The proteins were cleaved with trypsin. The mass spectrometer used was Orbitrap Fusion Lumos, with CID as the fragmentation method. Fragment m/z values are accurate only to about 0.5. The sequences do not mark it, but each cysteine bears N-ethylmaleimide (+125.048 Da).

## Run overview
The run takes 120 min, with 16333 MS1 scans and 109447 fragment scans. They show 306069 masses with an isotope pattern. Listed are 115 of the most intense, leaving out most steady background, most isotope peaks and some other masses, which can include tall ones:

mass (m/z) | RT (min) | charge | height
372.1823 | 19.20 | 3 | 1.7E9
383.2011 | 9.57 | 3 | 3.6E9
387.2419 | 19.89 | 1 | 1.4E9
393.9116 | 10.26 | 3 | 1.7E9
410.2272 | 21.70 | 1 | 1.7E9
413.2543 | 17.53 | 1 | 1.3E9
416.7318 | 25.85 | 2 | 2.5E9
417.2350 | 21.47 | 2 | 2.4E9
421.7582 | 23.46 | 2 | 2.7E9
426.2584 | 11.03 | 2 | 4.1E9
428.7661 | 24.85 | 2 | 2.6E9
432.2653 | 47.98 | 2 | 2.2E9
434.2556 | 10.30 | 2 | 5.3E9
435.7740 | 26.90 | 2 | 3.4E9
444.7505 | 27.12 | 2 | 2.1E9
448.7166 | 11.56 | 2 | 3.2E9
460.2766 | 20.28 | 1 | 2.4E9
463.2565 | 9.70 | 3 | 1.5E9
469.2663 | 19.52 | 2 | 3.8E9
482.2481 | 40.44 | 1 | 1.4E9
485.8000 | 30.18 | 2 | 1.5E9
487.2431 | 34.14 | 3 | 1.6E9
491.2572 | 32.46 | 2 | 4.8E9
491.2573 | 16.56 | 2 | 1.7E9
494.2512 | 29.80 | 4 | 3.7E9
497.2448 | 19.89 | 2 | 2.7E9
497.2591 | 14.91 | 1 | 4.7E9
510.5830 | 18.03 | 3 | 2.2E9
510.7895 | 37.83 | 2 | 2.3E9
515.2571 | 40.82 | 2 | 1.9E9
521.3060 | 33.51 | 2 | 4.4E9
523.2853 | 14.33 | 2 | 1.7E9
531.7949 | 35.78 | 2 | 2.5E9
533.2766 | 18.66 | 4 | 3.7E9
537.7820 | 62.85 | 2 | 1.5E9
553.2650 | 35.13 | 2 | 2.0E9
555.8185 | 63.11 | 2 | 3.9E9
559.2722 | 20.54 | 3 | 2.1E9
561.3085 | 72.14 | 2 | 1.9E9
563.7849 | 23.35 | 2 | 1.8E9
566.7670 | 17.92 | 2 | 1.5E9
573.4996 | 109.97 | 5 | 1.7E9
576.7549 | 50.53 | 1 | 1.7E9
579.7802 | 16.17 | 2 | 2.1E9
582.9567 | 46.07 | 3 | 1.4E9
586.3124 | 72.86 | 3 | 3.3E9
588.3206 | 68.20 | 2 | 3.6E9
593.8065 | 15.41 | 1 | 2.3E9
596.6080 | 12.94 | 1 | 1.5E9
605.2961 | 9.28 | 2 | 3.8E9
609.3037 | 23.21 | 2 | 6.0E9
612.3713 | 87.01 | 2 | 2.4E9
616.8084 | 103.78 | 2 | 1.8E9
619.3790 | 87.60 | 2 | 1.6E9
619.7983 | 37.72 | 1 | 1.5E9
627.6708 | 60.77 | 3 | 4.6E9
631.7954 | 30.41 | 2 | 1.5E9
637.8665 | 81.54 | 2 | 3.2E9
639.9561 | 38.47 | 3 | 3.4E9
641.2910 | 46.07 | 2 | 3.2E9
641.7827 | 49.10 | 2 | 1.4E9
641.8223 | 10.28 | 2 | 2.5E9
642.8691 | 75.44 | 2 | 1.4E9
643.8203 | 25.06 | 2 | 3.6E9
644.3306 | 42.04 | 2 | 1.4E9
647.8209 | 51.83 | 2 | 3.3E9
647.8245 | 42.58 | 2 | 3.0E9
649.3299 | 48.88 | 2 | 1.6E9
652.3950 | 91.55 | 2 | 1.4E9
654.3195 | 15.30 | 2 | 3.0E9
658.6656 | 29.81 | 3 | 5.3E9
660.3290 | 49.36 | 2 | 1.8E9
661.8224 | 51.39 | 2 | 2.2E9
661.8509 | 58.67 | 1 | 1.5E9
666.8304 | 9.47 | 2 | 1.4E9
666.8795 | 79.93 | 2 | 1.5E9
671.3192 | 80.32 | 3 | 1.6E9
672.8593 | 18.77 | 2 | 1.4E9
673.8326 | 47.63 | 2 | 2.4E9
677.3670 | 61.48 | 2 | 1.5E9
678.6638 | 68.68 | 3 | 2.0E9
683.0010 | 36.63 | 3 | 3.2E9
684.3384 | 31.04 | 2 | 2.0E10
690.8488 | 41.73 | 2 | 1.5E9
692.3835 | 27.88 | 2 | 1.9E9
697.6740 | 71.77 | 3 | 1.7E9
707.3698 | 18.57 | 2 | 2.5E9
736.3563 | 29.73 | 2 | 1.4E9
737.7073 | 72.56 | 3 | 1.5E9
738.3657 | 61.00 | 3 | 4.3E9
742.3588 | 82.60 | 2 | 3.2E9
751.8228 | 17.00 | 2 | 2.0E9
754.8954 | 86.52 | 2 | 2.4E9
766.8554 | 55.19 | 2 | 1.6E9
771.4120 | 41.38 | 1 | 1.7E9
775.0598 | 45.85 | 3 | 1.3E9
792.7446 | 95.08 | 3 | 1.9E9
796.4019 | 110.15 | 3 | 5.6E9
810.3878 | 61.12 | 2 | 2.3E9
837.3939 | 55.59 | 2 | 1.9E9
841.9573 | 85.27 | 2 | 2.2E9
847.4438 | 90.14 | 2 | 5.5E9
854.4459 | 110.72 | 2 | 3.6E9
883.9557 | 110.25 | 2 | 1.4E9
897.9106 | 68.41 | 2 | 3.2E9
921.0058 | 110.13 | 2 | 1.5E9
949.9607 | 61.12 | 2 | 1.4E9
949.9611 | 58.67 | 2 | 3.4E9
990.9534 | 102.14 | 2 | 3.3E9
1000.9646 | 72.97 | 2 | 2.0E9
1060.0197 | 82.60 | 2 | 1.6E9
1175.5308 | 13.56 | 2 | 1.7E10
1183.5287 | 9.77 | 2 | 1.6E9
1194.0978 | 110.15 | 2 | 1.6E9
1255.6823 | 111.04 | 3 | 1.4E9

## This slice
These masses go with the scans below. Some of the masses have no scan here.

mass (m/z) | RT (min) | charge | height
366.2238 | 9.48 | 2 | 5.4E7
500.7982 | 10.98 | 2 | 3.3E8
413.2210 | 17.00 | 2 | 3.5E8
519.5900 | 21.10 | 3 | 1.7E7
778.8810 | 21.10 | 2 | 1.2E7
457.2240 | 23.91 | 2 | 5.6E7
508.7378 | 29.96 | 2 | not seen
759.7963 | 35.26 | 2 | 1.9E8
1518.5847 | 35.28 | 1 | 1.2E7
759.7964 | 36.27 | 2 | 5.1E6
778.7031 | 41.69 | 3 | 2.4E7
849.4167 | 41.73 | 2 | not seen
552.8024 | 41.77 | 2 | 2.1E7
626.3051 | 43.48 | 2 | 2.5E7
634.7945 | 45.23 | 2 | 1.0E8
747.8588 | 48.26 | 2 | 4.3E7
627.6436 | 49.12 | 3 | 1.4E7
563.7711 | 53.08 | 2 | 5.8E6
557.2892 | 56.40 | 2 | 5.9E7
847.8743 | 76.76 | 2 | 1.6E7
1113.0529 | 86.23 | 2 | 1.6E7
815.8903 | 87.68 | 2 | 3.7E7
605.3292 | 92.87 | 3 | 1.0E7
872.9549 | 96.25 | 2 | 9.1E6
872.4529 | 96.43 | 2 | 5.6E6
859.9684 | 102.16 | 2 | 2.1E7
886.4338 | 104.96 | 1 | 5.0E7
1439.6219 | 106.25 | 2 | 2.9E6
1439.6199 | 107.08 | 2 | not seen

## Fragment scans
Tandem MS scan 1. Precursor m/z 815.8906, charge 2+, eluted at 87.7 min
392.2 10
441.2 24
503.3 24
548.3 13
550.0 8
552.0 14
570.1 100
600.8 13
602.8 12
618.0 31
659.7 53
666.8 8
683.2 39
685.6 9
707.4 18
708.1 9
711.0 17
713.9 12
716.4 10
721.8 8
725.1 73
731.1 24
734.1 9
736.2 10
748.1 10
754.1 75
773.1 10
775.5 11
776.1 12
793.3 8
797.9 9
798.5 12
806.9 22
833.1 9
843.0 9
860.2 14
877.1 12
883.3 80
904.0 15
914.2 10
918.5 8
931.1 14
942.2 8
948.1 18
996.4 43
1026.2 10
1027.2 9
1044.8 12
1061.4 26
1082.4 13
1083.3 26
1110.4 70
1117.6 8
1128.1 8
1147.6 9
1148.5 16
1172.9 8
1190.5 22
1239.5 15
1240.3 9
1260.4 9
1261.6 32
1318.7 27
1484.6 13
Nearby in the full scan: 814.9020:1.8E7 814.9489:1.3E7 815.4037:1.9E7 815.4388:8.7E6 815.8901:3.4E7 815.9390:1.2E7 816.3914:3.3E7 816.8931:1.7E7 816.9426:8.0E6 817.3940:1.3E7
Assigned peaks: y3 at 441.2 | y4 at 570.1 | y5 at 683.2 | y6 at 754.1 | y7 at 883.3 | y8 at 996.4 | y9 at 1110.4 | y10 at 1239.5 | b7 at 748.1 | b8 at 877.1 | b10 at 1061.4 | b13 at 1484.6 | b6-NH3 at 618.0 | b7-NH3 at 731.1 | b8-NH3 at 860.2 | parent-H2O²⁺ at 806.9 | y10+i at 1240.3
Candidate: YGGNENLEAIEFFK, near certain

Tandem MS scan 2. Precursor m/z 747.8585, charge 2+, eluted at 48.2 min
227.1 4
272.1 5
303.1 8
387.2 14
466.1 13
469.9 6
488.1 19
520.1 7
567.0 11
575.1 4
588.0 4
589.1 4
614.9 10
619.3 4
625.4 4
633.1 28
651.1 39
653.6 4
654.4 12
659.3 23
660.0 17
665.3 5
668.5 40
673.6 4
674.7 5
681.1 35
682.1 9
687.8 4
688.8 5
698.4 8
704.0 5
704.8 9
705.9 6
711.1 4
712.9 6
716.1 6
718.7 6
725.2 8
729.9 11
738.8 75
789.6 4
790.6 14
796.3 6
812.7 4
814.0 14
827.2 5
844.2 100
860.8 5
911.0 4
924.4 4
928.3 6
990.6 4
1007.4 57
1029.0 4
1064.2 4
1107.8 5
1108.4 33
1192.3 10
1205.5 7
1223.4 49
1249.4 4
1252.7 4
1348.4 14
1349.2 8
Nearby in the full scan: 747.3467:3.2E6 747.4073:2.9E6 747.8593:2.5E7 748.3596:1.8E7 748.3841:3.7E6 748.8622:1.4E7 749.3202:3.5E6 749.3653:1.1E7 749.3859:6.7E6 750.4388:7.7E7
Assigned peaks: y3 at 303.1 | y4 at 466.1 | y5 at 567.0 | y6 at 681.1 | y7 at 844.2 | y8 at 1007.4 | y9 at 1108.4 | y10 at 1223.4 | y11²⁺ at 668.5 | y12²⁺ at 704.8 | b3 at 272.1 | b4 at 387.2 | b5 at 488.1 | b6 at 651.1 | b7 at 814.0 | b8 at 928.3 | b10 at 1192.3 | b11 at 1249.4 | b12 at 1348.4 | y7-NH3 at 827.2 | b5-H2O at 469.9 | b6-H2O at 633.1 | b7-H2O at 796.3 | parent-H2O²⁺ at 738.8 | y6+i at 682.1 | b12+i at 1349.2
Candidate: SAIDTYYNTYGVK, near certain

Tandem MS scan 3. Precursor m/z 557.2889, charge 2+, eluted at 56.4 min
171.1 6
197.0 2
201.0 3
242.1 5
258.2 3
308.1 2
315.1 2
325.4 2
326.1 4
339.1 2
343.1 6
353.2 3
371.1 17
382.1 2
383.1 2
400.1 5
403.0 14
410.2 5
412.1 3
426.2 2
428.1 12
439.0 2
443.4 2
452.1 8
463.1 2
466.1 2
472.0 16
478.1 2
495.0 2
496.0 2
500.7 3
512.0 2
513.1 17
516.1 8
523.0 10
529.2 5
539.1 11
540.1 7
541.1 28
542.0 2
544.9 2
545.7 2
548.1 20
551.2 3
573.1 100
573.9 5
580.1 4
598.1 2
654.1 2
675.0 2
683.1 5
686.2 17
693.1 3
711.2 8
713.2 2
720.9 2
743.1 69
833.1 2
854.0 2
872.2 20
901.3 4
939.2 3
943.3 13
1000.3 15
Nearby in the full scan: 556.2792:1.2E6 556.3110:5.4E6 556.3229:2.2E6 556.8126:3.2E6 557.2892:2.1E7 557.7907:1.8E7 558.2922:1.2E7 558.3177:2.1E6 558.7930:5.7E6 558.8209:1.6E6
Assigned peaks: y2 at 403.0 | y3 at 516.1 | y4 at 573.1 | y5 at 686.2 | y6 at 743.1 | y7 at 872.2 | y8 at 943.3 | y8²⁺ at 472.0 | y9 at 1000.3 | y9²⁺ at 500.7 | b2 at 171.1 | b3 at 242.1 | b4 at 371.1 | b5 at 428.1 | b6 at 541.1 | b7 at 598.1 | b8 at 711.2 | b9 at 939.2 | b6-H2O at 523.0 | b7-H2O at 580.1 | b8-H2O at 693.1 | a5 at 400.1 | a6 at 513.1 | parent-H2O²⁺ at 548.1 | b6+i at 542.0 | y4+i at 573.9
Candidate: LGAEGIGLCR, near certain

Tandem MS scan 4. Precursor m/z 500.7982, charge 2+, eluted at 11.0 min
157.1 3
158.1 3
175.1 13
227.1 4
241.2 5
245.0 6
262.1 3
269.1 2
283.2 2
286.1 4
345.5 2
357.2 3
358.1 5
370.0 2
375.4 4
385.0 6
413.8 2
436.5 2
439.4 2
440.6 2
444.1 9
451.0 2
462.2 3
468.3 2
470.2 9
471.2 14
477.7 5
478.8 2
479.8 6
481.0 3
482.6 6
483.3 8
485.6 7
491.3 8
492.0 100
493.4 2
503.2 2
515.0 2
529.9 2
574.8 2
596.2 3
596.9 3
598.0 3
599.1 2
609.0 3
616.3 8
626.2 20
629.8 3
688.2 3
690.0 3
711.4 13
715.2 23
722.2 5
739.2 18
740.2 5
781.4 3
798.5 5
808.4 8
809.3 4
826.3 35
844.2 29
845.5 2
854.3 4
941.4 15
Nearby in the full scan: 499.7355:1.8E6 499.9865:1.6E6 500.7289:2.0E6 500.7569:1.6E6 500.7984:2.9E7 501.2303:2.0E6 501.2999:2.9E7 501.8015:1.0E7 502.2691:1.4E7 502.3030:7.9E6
Assigned peaks: y1 at 175.1 | y2 at 262.1 | y4 at 503.2 | y5 at 616.3 | y6 at 715.2 | y7 at 844.2 | b2 at 286.1 | b3 at 385.0 | b5 at 626.2 | b6 at 739.2 | b7 at 826.3 | y2-NH3 at 245.0 | b6-NH3 at 722.2 | b7-H2O at 808.4 | a4 at 470.2 | a6 at 711.4 | parent-H2O²⁺ at 492.0 | b6+i at 740.2
Candidate: REVLQISR, near certain

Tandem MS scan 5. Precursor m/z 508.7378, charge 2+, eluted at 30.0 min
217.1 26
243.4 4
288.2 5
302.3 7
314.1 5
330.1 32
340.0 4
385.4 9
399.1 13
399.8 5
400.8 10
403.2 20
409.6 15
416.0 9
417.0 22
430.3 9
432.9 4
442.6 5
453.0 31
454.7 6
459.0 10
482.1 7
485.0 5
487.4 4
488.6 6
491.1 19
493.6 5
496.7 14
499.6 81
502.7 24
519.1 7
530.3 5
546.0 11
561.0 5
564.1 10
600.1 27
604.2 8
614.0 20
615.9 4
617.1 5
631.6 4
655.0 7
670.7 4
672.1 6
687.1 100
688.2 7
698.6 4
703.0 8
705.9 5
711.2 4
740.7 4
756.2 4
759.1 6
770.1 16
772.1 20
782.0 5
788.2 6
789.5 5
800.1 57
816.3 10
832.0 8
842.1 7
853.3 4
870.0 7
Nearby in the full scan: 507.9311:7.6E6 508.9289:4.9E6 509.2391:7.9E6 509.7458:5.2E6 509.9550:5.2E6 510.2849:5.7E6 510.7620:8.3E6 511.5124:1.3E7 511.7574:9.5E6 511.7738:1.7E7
Assigned peaks: y3 at 453.0 | y4 at 600.1 | y5 at 687.1 | y6 at 800.1 | b3 at 330.1 | b4 at 417.0 | b5 at 564.1 | b7 at 842.1 | b4-H2O at 399.1 | b5-H2O at 546.0 | parent-H2O²⁺ at 499.6 | y5+i at 688.2
Candidate: TDISFYDR, likely

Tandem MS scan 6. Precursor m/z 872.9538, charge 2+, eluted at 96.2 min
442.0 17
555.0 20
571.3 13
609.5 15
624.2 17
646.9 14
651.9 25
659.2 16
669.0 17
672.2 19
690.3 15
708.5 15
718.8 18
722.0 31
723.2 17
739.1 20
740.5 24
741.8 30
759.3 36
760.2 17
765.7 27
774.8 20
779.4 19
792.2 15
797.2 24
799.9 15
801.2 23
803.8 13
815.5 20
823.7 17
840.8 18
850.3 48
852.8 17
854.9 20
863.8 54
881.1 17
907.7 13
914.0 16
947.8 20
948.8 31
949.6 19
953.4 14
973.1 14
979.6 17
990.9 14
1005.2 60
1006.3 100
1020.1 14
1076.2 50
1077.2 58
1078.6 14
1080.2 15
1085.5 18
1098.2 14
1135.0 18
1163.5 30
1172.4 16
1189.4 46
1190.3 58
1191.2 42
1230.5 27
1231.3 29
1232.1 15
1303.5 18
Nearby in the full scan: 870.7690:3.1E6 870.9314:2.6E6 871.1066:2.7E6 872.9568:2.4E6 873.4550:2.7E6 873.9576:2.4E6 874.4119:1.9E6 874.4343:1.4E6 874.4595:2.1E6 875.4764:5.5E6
Assigned peaks: y5 at 659.2 | y9 at 1005.2 | y10 at 1076.2 | y11 at 1189.4 | b4 at 442.0 | b5 at 555.0 | b7 at 739.1 | b12-NH3 at 1231.3 | b12-NH3+i at 1232.1
Candidate: VDNLIIAGGMTYTFTK at M+1, near certain

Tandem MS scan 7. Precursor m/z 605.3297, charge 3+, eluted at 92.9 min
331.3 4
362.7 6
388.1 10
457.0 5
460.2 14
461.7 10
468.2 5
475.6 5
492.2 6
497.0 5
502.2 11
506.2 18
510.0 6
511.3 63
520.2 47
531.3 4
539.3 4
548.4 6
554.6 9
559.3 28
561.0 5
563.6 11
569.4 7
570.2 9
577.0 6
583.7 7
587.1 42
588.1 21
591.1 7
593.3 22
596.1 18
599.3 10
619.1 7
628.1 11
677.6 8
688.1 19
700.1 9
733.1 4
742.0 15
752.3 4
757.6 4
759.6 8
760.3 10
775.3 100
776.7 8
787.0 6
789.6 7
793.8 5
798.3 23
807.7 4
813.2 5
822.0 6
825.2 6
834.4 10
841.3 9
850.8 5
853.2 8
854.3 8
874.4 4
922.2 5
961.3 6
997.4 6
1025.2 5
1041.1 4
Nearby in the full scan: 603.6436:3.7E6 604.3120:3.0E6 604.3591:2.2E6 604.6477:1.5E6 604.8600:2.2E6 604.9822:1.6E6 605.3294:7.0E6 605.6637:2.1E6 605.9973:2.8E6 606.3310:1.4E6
Assigned peaks: y4 at 460.2 | y5 at 559.3 | y6 at 688.1 | y7 at 775.3 | y7²⁺ at 388.1 | y8 at 874.4 | y9 at 961.3 | y14²⁺ at 742.0 | y15²⁺ at 798.3 | b7 at 752.3 | b10²⁺ at 520.2 | b11²⁺ at 563.6 | b12²⁺ at 628.1 | b13²⁺ at 677.6 | b16²⁺ at 834.4 | b9-H2O²⁺ at 461.7 | b10-H2O²⁺ at 511.3 | parent-H2O³⁺ at 599.3
Candidate: SMLAHVLTSVSEVEIAK, near certain

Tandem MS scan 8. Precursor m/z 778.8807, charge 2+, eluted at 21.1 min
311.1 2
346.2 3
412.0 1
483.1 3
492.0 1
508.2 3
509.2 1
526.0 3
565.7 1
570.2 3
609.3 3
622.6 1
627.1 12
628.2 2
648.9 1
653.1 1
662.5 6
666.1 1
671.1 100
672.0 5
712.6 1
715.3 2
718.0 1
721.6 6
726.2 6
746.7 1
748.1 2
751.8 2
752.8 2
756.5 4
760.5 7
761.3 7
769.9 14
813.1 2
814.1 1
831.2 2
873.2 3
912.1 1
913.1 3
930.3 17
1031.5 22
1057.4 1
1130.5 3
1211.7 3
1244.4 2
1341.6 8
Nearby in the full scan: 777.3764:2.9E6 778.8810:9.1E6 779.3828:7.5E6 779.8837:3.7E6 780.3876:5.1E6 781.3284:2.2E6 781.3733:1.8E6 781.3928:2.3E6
Assigned peaks: y3 at 346.2 | y4 at 483.1 | y5 at 570.2 | y7 at 726.2 | y8 at 873.2 | y10 at 1031.5 | y11 at 1130.5 | y13 at 1341.6 | y13²⁺ at 671.1 | y14²⁺ at 721.6 | b5 at 526.0 | b12 at 1211.7 | b5-H2O at 508.2 | y6 or b6 at 627.1 | y9 or b9 at 930.3 | parent-H2O²⁺ at 769.9
Candidate: NTPNVTGFVGSHGNR, near certain

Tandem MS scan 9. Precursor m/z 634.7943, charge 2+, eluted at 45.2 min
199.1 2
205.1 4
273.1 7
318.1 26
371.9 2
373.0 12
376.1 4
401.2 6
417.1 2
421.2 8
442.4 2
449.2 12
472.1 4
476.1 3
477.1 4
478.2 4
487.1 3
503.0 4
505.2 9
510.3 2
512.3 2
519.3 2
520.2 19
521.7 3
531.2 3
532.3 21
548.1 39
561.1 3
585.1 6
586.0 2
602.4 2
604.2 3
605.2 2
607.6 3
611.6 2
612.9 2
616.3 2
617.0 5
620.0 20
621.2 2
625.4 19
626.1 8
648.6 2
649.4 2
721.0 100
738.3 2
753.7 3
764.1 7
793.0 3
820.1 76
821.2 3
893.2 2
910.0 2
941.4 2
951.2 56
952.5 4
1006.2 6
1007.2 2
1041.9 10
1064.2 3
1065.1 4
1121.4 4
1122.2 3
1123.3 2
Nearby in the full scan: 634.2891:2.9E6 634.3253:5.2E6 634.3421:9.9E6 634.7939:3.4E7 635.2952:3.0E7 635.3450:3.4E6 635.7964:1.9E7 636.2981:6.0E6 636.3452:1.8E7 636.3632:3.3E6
Assigned peaks: y3 at 376.1 | y4 at 505.2 | y5 at 620.0 | y6 at 721.0 | y7 at 820.1 | y8 at 951.2 | y8²⁺ at 476.1 | y9 at 1064.2 | y10 at 1121.4 | y10²⁺ at 561.1 | b3 at 318.1 | b4 at 449.2 | b5 at 548.1 | b6 at 649.4 | b7 at 764.1 | b8 at 893.2 | y4-H2O at 487.1 | a4 at 421.2 | a5 at 520.2 | a6 at 621.2 | parent-H2O²⁺ at 625.4 | y7+i at 821.2
Candidate: FGLMVTDENDK, near certain

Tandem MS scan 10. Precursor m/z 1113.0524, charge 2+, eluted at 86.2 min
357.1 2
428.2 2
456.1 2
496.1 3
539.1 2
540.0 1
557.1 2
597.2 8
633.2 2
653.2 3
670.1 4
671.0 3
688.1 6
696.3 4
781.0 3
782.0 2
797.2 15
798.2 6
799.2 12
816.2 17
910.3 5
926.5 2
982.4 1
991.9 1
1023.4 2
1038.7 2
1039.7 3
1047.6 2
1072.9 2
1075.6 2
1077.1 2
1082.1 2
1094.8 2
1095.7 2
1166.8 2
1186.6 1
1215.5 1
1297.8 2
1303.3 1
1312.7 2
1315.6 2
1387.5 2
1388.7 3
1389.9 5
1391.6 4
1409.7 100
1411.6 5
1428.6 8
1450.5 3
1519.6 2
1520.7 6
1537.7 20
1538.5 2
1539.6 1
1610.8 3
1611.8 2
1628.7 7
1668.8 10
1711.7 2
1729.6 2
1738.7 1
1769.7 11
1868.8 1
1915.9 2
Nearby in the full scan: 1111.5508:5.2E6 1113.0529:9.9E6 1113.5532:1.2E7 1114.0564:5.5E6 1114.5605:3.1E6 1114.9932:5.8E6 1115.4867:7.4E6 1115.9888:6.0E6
Assigned peaks: y4 at 496.1 | y5 at 597.2 | y6 at 696.3 | y7 at 797.2 | y8 at 910.3 | y13 at 1409.7 | y14 at 1537.7 | y15 at 1668.8 | y16 at 1769.7 | b4 at 456.1 | b5 at 557.1 | b6 at 688.1 | b7 at 816.2 | b13 at 1428.6 | b15 at 1628.7 | b18 at 1915.9 | y13-H2O at 1391.6 | y14-H2O at 1519.6 | y14-NH3 at 1520.7 | b6-H2O at 670.1 | b7-NH3 at 799.2 | b13-NH3 at 1411.6 | b15-H2O at 1610.8 | a4 at 428.2 | y14+i at 1538.5
Candidate: IENVTMQPSDSLITVTGEYK, near certain

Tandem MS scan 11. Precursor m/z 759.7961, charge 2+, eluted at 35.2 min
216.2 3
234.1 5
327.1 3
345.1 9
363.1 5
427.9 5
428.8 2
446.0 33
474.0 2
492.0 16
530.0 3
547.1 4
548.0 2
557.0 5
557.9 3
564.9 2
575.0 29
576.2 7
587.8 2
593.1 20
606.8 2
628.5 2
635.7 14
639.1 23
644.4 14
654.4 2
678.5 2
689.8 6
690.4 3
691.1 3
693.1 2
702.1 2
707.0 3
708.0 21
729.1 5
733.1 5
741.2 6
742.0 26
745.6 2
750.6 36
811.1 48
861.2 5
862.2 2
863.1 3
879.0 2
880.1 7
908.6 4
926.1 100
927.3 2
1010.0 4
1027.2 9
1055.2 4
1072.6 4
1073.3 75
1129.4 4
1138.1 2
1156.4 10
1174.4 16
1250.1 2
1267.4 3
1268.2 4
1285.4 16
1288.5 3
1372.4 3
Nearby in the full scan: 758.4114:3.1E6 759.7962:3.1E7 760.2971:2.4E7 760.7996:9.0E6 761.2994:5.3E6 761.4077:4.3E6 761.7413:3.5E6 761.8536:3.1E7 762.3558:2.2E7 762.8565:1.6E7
Assigned peaks: y2 at 234.1 | y3 at 363.1 | y4 at 492.0 | y5 at 639.1 | y7 at 811.1 | y8 at 926.1 | y9 at 1073.3 | y10 at 1174.4 | y10²⁺ at 587.8 | y11 at 1288.5 | y11²⁺ at 644.4 | y12²⁺ at 702.1 | b4 at 446.0 | b5 at 593.1 | b6 at 708.0 | b8 at 880.1 | b9 at 1027.2 | b11 at 1285.4 | b12 at 1372.4 | y4-H2O at 474.0 | y9-H2O at 1055.2 | y11-H2O²⁺ at 635.7 | b3-H2O at 327.1 | b4-H2O at 427.9 | b5-H2O at 575.0 | b6-NH3 at 691.1 | b8-NH3 at 863.1 | b10-H2O at 1138.1 | b11-H2O at 1267.4 | b11-NH3 at 1268.2 | b3 or y3-H2O at 345.1 | b10 or y10-H2O at 1156.4 | parent-H2O²⁺ at 750.6
Candidate: DDNTFDGDFEESK, near certain

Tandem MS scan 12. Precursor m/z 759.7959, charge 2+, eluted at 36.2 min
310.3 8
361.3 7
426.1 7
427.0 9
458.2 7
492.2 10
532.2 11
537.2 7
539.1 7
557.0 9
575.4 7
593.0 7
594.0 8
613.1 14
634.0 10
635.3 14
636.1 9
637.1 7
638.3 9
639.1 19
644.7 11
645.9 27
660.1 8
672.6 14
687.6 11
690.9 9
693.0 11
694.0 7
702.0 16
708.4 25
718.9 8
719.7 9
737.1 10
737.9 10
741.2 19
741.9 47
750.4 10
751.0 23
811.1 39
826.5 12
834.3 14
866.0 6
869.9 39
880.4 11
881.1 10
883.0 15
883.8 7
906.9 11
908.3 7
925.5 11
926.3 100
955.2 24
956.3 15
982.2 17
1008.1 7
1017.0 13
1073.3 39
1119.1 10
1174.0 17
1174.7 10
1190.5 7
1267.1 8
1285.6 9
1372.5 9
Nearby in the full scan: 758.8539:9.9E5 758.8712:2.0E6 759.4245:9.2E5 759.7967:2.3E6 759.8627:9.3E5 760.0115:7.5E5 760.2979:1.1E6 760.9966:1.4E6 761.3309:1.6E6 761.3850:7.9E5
The same precursor as scan 11. Shared peaks include scan 11's b5, b12, y4, y5, y7, y8, y9 and y11²⁺.
Assigned peaks: y4 at 492.2 | y5 at 639.1 | y7 at 811.1 | y8 at 926.3 | y9 at 1073.3 | y9²⁺ at 537.2 | y11²⁺ at 644.7 | b5 at 593.0 | b12 at 1372.5 | y8-H2O at 908.3 | b6-NH3 at 690.9 | y6-NH3 or a7 at 737.1
Candidate: DDNTFDGDFEESK, near certain

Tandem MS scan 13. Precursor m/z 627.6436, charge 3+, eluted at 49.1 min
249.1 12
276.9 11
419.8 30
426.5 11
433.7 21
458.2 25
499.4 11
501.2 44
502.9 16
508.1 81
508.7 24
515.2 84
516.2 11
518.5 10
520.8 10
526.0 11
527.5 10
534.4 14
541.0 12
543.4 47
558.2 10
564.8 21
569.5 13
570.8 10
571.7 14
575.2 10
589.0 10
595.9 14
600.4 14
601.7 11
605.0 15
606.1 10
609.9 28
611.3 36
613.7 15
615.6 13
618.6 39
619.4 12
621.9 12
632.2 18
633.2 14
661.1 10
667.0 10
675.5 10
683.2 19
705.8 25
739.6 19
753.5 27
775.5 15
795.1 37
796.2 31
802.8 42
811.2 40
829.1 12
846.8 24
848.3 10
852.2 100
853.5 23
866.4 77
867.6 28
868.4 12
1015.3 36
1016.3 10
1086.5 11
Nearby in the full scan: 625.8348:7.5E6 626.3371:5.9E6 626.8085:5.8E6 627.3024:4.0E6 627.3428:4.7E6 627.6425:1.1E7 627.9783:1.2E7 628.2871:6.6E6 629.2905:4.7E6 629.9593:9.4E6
Assigned peaks: y5 at 632.2 | y6 at 795.1 | y7 at 852.2 | y8 at 1015.3 | y8²⁺ at 508.1 | y9²⁺ at 564.8 | y10²⁺ at 600.4 | y13²⁺ at 705.8 | y15²⁺ at 802.8 | b2 at 276.9 | b9 at 866.4 | b9²⁺ at 433.7 | b10²⁺ at 515.2 | b11 at 1086.5 | b11²⁺ at 543.4 | b15²⁺ at 811.2 | y8+i at 1016.3
Candidate: YLGHPGGAIYGYEQDLK, near certain

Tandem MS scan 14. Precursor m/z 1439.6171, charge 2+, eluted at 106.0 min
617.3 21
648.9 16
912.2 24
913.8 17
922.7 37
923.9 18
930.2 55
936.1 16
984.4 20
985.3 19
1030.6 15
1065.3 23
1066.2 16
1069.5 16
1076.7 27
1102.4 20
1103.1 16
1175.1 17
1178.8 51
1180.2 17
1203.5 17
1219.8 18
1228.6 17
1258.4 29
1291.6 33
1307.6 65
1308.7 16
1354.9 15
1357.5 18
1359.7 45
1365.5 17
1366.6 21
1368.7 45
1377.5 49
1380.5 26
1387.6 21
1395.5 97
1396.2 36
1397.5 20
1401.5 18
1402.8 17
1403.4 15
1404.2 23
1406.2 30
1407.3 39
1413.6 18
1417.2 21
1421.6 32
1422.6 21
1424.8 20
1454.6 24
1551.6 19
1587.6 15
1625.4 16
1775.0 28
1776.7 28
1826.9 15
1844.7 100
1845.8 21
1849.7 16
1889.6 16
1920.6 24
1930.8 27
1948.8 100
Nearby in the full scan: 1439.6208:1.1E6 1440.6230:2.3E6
Assigned peaks: y4 at 617.3 | y7 at 930.2 | y13 at 1424.8 | y14 at 1587.6 | y16 at 1844.7 | y16²⁺ at 922.7 | b9 at 1291.6 | b10 at 1454.6 | b11 at 1551.6 | b15 at 1849.7 | b16 at 1948.8 | b22²⁺ at 1366.6 | y16-H2O at 1826.9 | b16-H2O at 1930.8 | y16+i at 1845.8
Candidate: CGCYIEDTRYPPGGSVPTDEICK, very likely

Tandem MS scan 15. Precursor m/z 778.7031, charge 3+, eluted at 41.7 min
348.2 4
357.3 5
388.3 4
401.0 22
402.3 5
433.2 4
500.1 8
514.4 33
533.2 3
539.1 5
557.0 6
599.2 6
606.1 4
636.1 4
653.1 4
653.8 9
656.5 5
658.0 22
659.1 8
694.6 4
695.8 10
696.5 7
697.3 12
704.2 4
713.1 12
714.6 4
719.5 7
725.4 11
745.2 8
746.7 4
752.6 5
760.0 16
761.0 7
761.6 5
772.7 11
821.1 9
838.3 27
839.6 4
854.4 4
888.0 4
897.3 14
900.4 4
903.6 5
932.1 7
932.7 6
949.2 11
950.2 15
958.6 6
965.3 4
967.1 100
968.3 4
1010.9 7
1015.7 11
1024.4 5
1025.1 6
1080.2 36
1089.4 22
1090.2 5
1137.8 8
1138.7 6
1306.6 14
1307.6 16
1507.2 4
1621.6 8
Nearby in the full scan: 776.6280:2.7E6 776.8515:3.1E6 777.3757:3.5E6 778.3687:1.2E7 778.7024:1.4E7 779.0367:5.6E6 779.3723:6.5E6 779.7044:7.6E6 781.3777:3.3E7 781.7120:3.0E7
Assigned peaks: y6 at 713.1 | y9²⁺ at 514.4 | y13²⁺ at 838.3 | y16²⁺ at 967.1 | y17²⁺ at 1024.4 | y18²⁺ at 1089.4 | b3 at 401.0 | b6 at 658.0 | b7 at 821.1 | b8 at 949.2 | b10²⁺ at 653.8 | b18²⁺ at 1080.2 | y4-NH3 at 500.1 | y5-NH3 at 599.2 | y8-NH3 at 897.3 | b8-NH3 at 932.1 | y17-NH3²⁺ or y17-H2O²⁺ at 1015.7 | b6+i at 659.1
Candidate: REDAGEYQCEISNPVSVRR at M+1, near certain

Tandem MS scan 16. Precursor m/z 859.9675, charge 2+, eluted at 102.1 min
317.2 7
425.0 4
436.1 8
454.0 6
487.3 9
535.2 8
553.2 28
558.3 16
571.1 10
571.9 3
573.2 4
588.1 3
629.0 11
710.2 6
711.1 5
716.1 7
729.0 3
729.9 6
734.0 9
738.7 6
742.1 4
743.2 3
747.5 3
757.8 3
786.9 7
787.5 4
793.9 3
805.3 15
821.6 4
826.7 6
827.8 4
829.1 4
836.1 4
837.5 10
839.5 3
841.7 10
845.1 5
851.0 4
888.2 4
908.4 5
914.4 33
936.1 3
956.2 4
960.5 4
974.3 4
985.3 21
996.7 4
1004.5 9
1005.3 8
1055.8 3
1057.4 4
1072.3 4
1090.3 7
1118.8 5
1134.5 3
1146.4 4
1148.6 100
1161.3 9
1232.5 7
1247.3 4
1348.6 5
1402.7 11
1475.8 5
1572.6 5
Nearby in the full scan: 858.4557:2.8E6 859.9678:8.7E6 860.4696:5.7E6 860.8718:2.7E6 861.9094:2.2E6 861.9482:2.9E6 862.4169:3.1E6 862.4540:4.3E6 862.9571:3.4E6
Assigned peaks: y3 at 317.2 | y5 at 487.3 | y6 at 558.3 | y7 at 629.0 | y10 at 914.4 | y11 at 985.3 | y12 at 1148.6 | y14 at 1348.6 | b5 at 571.1 | b6 at 734.0 | b7 at 805.3 | b10 at 1090.3 | b11 at 1161.3 | b12 at 1232.5 | b14 at 1402.7 | b16 at 1572.6 | y9-H2O at 839.5 | b4-H2O at 454.0 | b5-H2O at 553.2 | b6-H2O at 716.1 | b10-H2O at 1072.3 | b5+i at 571.9
Candidate: EIQTVYAGDIAAAVGLK, near certain

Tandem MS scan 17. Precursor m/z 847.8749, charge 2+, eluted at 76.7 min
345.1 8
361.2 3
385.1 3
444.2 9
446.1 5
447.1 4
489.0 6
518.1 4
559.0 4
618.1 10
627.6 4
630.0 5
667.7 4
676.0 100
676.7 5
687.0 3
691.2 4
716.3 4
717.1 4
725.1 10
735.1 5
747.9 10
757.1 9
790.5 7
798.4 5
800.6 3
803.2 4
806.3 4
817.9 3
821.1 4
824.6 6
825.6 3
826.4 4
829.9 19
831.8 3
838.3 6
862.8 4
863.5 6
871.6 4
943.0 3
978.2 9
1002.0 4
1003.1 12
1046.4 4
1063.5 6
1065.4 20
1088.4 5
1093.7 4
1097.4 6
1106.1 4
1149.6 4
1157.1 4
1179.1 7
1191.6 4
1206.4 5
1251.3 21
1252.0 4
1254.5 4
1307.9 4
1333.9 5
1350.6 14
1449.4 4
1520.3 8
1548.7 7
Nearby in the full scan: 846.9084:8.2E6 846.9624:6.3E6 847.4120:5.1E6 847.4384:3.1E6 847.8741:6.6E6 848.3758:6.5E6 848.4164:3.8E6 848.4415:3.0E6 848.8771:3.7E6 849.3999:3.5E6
Assigned peaks: y2 at 361.2 | y3 at 489.0 | y4 at 618.1 | y6 at 806.3 | y8 at 978.2 | y9 at 1065.4 | y10 at 1251.3 | y11 at 1350.6 | y11²⁺ at 676.0 | y12 at 1449.4 | y12²⁺ at 725.1 | b3 at 345.1 | b4 at 444.2 | b6 at 717.1 | b11 at 1206.4 | b13 at 1520.3
Candidate: NMVVWSDGGMEQWR, near certain

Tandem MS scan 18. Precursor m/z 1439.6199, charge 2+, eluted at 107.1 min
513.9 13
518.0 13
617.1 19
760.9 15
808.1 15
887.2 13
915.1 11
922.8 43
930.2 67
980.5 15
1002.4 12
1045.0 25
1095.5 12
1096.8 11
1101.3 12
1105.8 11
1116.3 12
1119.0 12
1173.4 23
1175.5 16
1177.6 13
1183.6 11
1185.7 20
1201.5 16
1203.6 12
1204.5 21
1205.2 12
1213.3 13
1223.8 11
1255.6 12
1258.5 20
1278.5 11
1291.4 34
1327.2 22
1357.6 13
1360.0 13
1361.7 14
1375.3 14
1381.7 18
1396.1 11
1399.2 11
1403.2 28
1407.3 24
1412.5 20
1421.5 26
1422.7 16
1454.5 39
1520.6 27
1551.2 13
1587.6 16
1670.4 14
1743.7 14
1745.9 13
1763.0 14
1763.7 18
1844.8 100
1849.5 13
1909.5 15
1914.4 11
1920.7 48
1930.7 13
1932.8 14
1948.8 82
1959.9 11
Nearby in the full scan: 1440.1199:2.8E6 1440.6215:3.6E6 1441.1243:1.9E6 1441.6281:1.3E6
Same precursor as scan 14. Recurring here: scan 14's b10, b15, b16, y4, y7, y14, y16 and y16²⁺.
Assigned peaks: y4 at 617.1 | y7 at 930.2 | y9 at 1116.3 | y10 at 1173.4 | y14 at 1587.6 | y15 at 1743.7 | y16 at 1844.8 | y16²⁺ at 922.8 | y17 at 1959.9 | y17²⁺ at 980.5 | y18²⁺ at 1045.0 | y19²⁺ at 1101.3 | b3 at 513.9 | b9 at 1291.4 | b10 at 1454.5 | b15 at 1849.5 | b16 at 1948.8 | b16-H2O at 1930.7 | a16 at 1920.7
Candidate: CGCYIEDTRYPPGGSVPTDEICK, near certain

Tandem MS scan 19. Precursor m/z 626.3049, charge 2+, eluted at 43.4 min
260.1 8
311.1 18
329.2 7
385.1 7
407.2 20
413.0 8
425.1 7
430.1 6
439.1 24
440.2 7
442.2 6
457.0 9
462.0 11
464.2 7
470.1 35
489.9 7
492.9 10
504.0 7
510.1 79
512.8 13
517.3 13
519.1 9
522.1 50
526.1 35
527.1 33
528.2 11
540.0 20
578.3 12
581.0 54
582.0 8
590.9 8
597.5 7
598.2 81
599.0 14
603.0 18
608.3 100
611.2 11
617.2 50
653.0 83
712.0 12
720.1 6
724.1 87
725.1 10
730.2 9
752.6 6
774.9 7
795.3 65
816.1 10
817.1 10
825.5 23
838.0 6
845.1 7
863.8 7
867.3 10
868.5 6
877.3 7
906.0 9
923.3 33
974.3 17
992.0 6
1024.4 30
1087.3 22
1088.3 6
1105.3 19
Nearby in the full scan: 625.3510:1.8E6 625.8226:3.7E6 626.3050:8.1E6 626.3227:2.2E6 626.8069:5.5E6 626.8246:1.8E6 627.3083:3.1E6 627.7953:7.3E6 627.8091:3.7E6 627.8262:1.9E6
Assigned peaks: y2 at 260.1 | y3 at 407.2 | y4 at 522.1 | y5 at 653.0 | y6 at 724.1 | y7 at 795.3 | y8 at 923.3 | y8²⁺ at 462.0 | y9²⁺ at 526.1 | b4 at 457.0 | b7 at 730.2 | b8 at 845.1 | b9 at 992.0 | b10 at 1105.3 | y4-H2O at 504.0 | y9-H2O²⁺ at 517.3 | b3-H2O at 311.1 | b4-H2O at 439.1 | b5-H2O at 510.1 | b7-H2O at 712.0 | b9-H2O at 974.3 | b10-H2O at 1087.3 | parent-H2O²⁺ at 617.2 | y6+i at 725.1
Candidate: EAQQAAMDFIK, near certain

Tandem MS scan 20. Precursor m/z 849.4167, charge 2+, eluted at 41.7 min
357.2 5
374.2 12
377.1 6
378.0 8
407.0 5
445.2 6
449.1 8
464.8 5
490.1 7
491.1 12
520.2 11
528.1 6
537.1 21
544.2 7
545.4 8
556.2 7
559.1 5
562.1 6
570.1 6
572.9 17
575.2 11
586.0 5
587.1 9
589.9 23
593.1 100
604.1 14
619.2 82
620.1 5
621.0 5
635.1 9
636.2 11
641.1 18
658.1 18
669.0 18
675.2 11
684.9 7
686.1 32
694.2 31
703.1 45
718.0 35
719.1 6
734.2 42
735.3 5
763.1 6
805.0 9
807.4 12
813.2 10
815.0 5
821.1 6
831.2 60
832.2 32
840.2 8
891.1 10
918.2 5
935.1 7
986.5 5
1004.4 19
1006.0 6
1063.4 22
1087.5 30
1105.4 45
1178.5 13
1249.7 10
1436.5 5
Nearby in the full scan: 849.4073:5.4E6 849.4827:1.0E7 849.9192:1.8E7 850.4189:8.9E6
Assigned peaks: y5 at 593.1 | y6 at 694.2 | y7 at 807.4 | y10 at 1063.4 | y11 at 1178.5 | y11²⁺ at 589.9 | y12 at 1249.7 | y13²⁺ at 718.0 | b3 at 449.1 | b4 at 520.2 | b5 at 635.1 | b7 at 763.1 | b8 at 891.1 | b9 at 1004.4 | b10 at 1105.4 | b13 at 1436.5 | y5-H2O at 575.2 | b9-H2O at 986.5 | b10-H2O at 1087.5 | parent-H2O²⁺ at 840.2
Candidate: VYWADGAQITPPHDK, near certain

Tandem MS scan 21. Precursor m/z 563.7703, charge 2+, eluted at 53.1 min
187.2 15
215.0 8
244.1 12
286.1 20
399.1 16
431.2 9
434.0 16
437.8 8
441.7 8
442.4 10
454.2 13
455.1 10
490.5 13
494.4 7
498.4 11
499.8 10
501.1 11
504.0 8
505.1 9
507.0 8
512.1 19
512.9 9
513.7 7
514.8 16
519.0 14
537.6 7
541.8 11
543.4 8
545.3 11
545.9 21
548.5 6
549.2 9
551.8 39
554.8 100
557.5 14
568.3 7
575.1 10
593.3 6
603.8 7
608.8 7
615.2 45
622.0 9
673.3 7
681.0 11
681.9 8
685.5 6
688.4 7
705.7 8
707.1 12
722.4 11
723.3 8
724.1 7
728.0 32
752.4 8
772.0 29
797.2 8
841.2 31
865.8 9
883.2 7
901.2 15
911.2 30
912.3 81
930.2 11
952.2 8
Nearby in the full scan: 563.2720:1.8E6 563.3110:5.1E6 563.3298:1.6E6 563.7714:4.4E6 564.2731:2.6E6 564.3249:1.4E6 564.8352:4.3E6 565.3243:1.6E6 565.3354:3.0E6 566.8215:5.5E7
Assigned peaks: y3 at 501.1 | y4 at 615.2 | y5 at 728.0 | y6 at 841.2 | b2 at 286.1 | b3 at 399.1 | b4 at 512.1 | b7 at 952.2 | parent-H2O²⁺ at 554.8
Candidate: GCLINYYR, very likely

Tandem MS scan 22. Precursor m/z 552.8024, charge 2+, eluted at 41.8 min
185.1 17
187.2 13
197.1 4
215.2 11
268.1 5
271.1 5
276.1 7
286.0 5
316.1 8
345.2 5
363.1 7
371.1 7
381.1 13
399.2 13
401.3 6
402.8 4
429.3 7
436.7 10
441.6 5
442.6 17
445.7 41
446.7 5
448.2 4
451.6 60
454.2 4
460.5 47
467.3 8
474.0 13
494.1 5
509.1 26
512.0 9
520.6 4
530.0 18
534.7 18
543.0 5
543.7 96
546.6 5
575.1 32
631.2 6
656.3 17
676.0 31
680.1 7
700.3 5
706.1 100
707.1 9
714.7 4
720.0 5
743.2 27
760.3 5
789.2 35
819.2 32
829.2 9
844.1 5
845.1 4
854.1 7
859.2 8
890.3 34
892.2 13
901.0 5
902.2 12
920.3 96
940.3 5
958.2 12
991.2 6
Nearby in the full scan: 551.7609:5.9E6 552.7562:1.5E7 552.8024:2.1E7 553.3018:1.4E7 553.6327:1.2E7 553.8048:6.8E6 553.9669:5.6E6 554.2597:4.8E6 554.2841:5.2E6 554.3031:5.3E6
Assigned peaks: y3 at 345.2 | y4 at 474.0 | y5 at 575.1 | y6 at 706.1 | y7 at 819.2 | y8 at 920.3 | y8²⁺ at 460.5 | y9²⁺ at 509.1 | b2 at 185.1 | b3 at 286.0 | b4 at 399.2 | b5 at 530.0 | b6 at 631.2 | b7 at 760.3 | b8 at 859.2 | b9 at 958.2 | b3-H2O at 268.1 | b4-H2O at 381.1 | b5-H2O at 512.0 | b9-H2O at 940.3 | a4 at 371.1 | parent-H2O²⁺ at 543.7 | y6+i at 707.1
Candidate: SPTLMTEVVK, near certain

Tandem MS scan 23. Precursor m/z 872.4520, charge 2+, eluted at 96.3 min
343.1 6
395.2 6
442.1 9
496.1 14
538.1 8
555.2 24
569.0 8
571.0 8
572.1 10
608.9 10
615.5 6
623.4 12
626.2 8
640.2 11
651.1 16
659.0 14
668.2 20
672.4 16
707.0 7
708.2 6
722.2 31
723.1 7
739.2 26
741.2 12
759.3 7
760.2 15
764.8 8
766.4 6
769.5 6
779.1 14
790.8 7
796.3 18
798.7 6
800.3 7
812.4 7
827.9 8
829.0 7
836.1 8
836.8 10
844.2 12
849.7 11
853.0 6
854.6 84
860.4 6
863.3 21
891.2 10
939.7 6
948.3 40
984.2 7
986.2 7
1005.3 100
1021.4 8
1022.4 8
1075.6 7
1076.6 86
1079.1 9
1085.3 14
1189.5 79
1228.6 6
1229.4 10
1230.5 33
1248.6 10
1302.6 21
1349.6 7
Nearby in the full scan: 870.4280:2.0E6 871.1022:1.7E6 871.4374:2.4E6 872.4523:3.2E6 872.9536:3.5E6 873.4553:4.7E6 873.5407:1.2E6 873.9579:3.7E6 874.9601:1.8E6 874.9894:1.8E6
Assigned peaks: y3 at 395.2 | y4 at 496.1 | y5 at 659.0 | y6 at 760.2 | y7 at 891.2 | y8 at 948.3 | y9 at 1005.3 | y10 at 1076.6 | y11 at 1189.5 | y12 at 1302.6 | b4 at 442.1 | b5 at 555.2 | b6 at 668.2 | b7 at 739.2 | b8 at 796.3 | b11 at 1085.3 | b12 at 1248.6 | b13 at 1349.6 | b5-NH3 at 538.1 | b6-NH3 at 651.1 | b7-NH3 at 722.2 | b12-H2O at 1230.5 | a6 at 640.2 | parent-H2O²⁺ at 863.3 | b7-NH3+i at 723.1
Candidate: VDNLIIAGGMTYTFTK, near certain

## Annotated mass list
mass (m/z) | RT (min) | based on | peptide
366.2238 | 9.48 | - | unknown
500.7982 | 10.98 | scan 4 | REVLQISR
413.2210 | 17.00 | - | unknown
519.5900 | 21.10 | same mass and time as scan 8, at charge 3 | NTPNVTGFVGSHGNR
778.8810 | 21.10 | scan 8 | NTPNVTGFVGSHGNR
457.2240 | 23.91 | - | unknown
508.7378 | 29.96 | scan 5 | TDISFYDR (uncertain)
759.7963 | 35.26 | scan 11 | DDNTFDGDFEESK
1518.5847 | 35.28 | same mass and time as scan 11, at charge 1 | DDNTFDGDFEESK
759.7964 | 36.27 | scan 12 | DDNTFDGDFEESK
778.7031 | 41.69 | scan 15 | REDAGEYQCEISNPVSVRR at M+1
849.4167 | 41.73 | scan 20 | VYWADGAQITPPHDK
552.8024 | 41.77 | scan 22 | SPTLMTEVVK
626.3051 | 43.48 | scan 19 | EAQQAAMDFIK
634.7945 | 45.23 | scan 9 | FGLMVTDENDK
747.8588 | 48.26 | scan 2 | SAIDTYYNTYGVK
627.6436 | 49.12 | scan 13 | YLGHPGGAIYGYEQDLK
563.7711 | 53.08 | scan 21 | GCLINYYR
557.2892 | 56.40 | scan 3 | LGAEGIGLCR
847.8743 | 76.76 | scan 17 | NMVVWSDGGMEQWR
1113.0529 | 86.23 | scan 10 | IENVTMQPSDSLITVTGEYK
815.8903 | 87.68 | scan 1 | YGGNENLEAIEFFK
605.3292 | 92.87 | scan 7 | SMLAHVLTSVSEVEIAK
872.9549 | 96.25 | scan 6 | VDNLIIAGGMTYTFTK at M+1
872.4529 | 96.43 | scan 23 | VDNLIIAGGMTYTFTK
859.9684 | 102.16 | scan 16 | EIQTVYAGDIAAAVGLK
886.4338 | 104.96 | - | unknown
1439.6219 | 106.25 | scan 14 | CGCYIEDTRYPPGGSVPTDEICK
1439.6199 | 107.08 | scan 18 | CGCYIEDTRYPPGGSVPTDEICK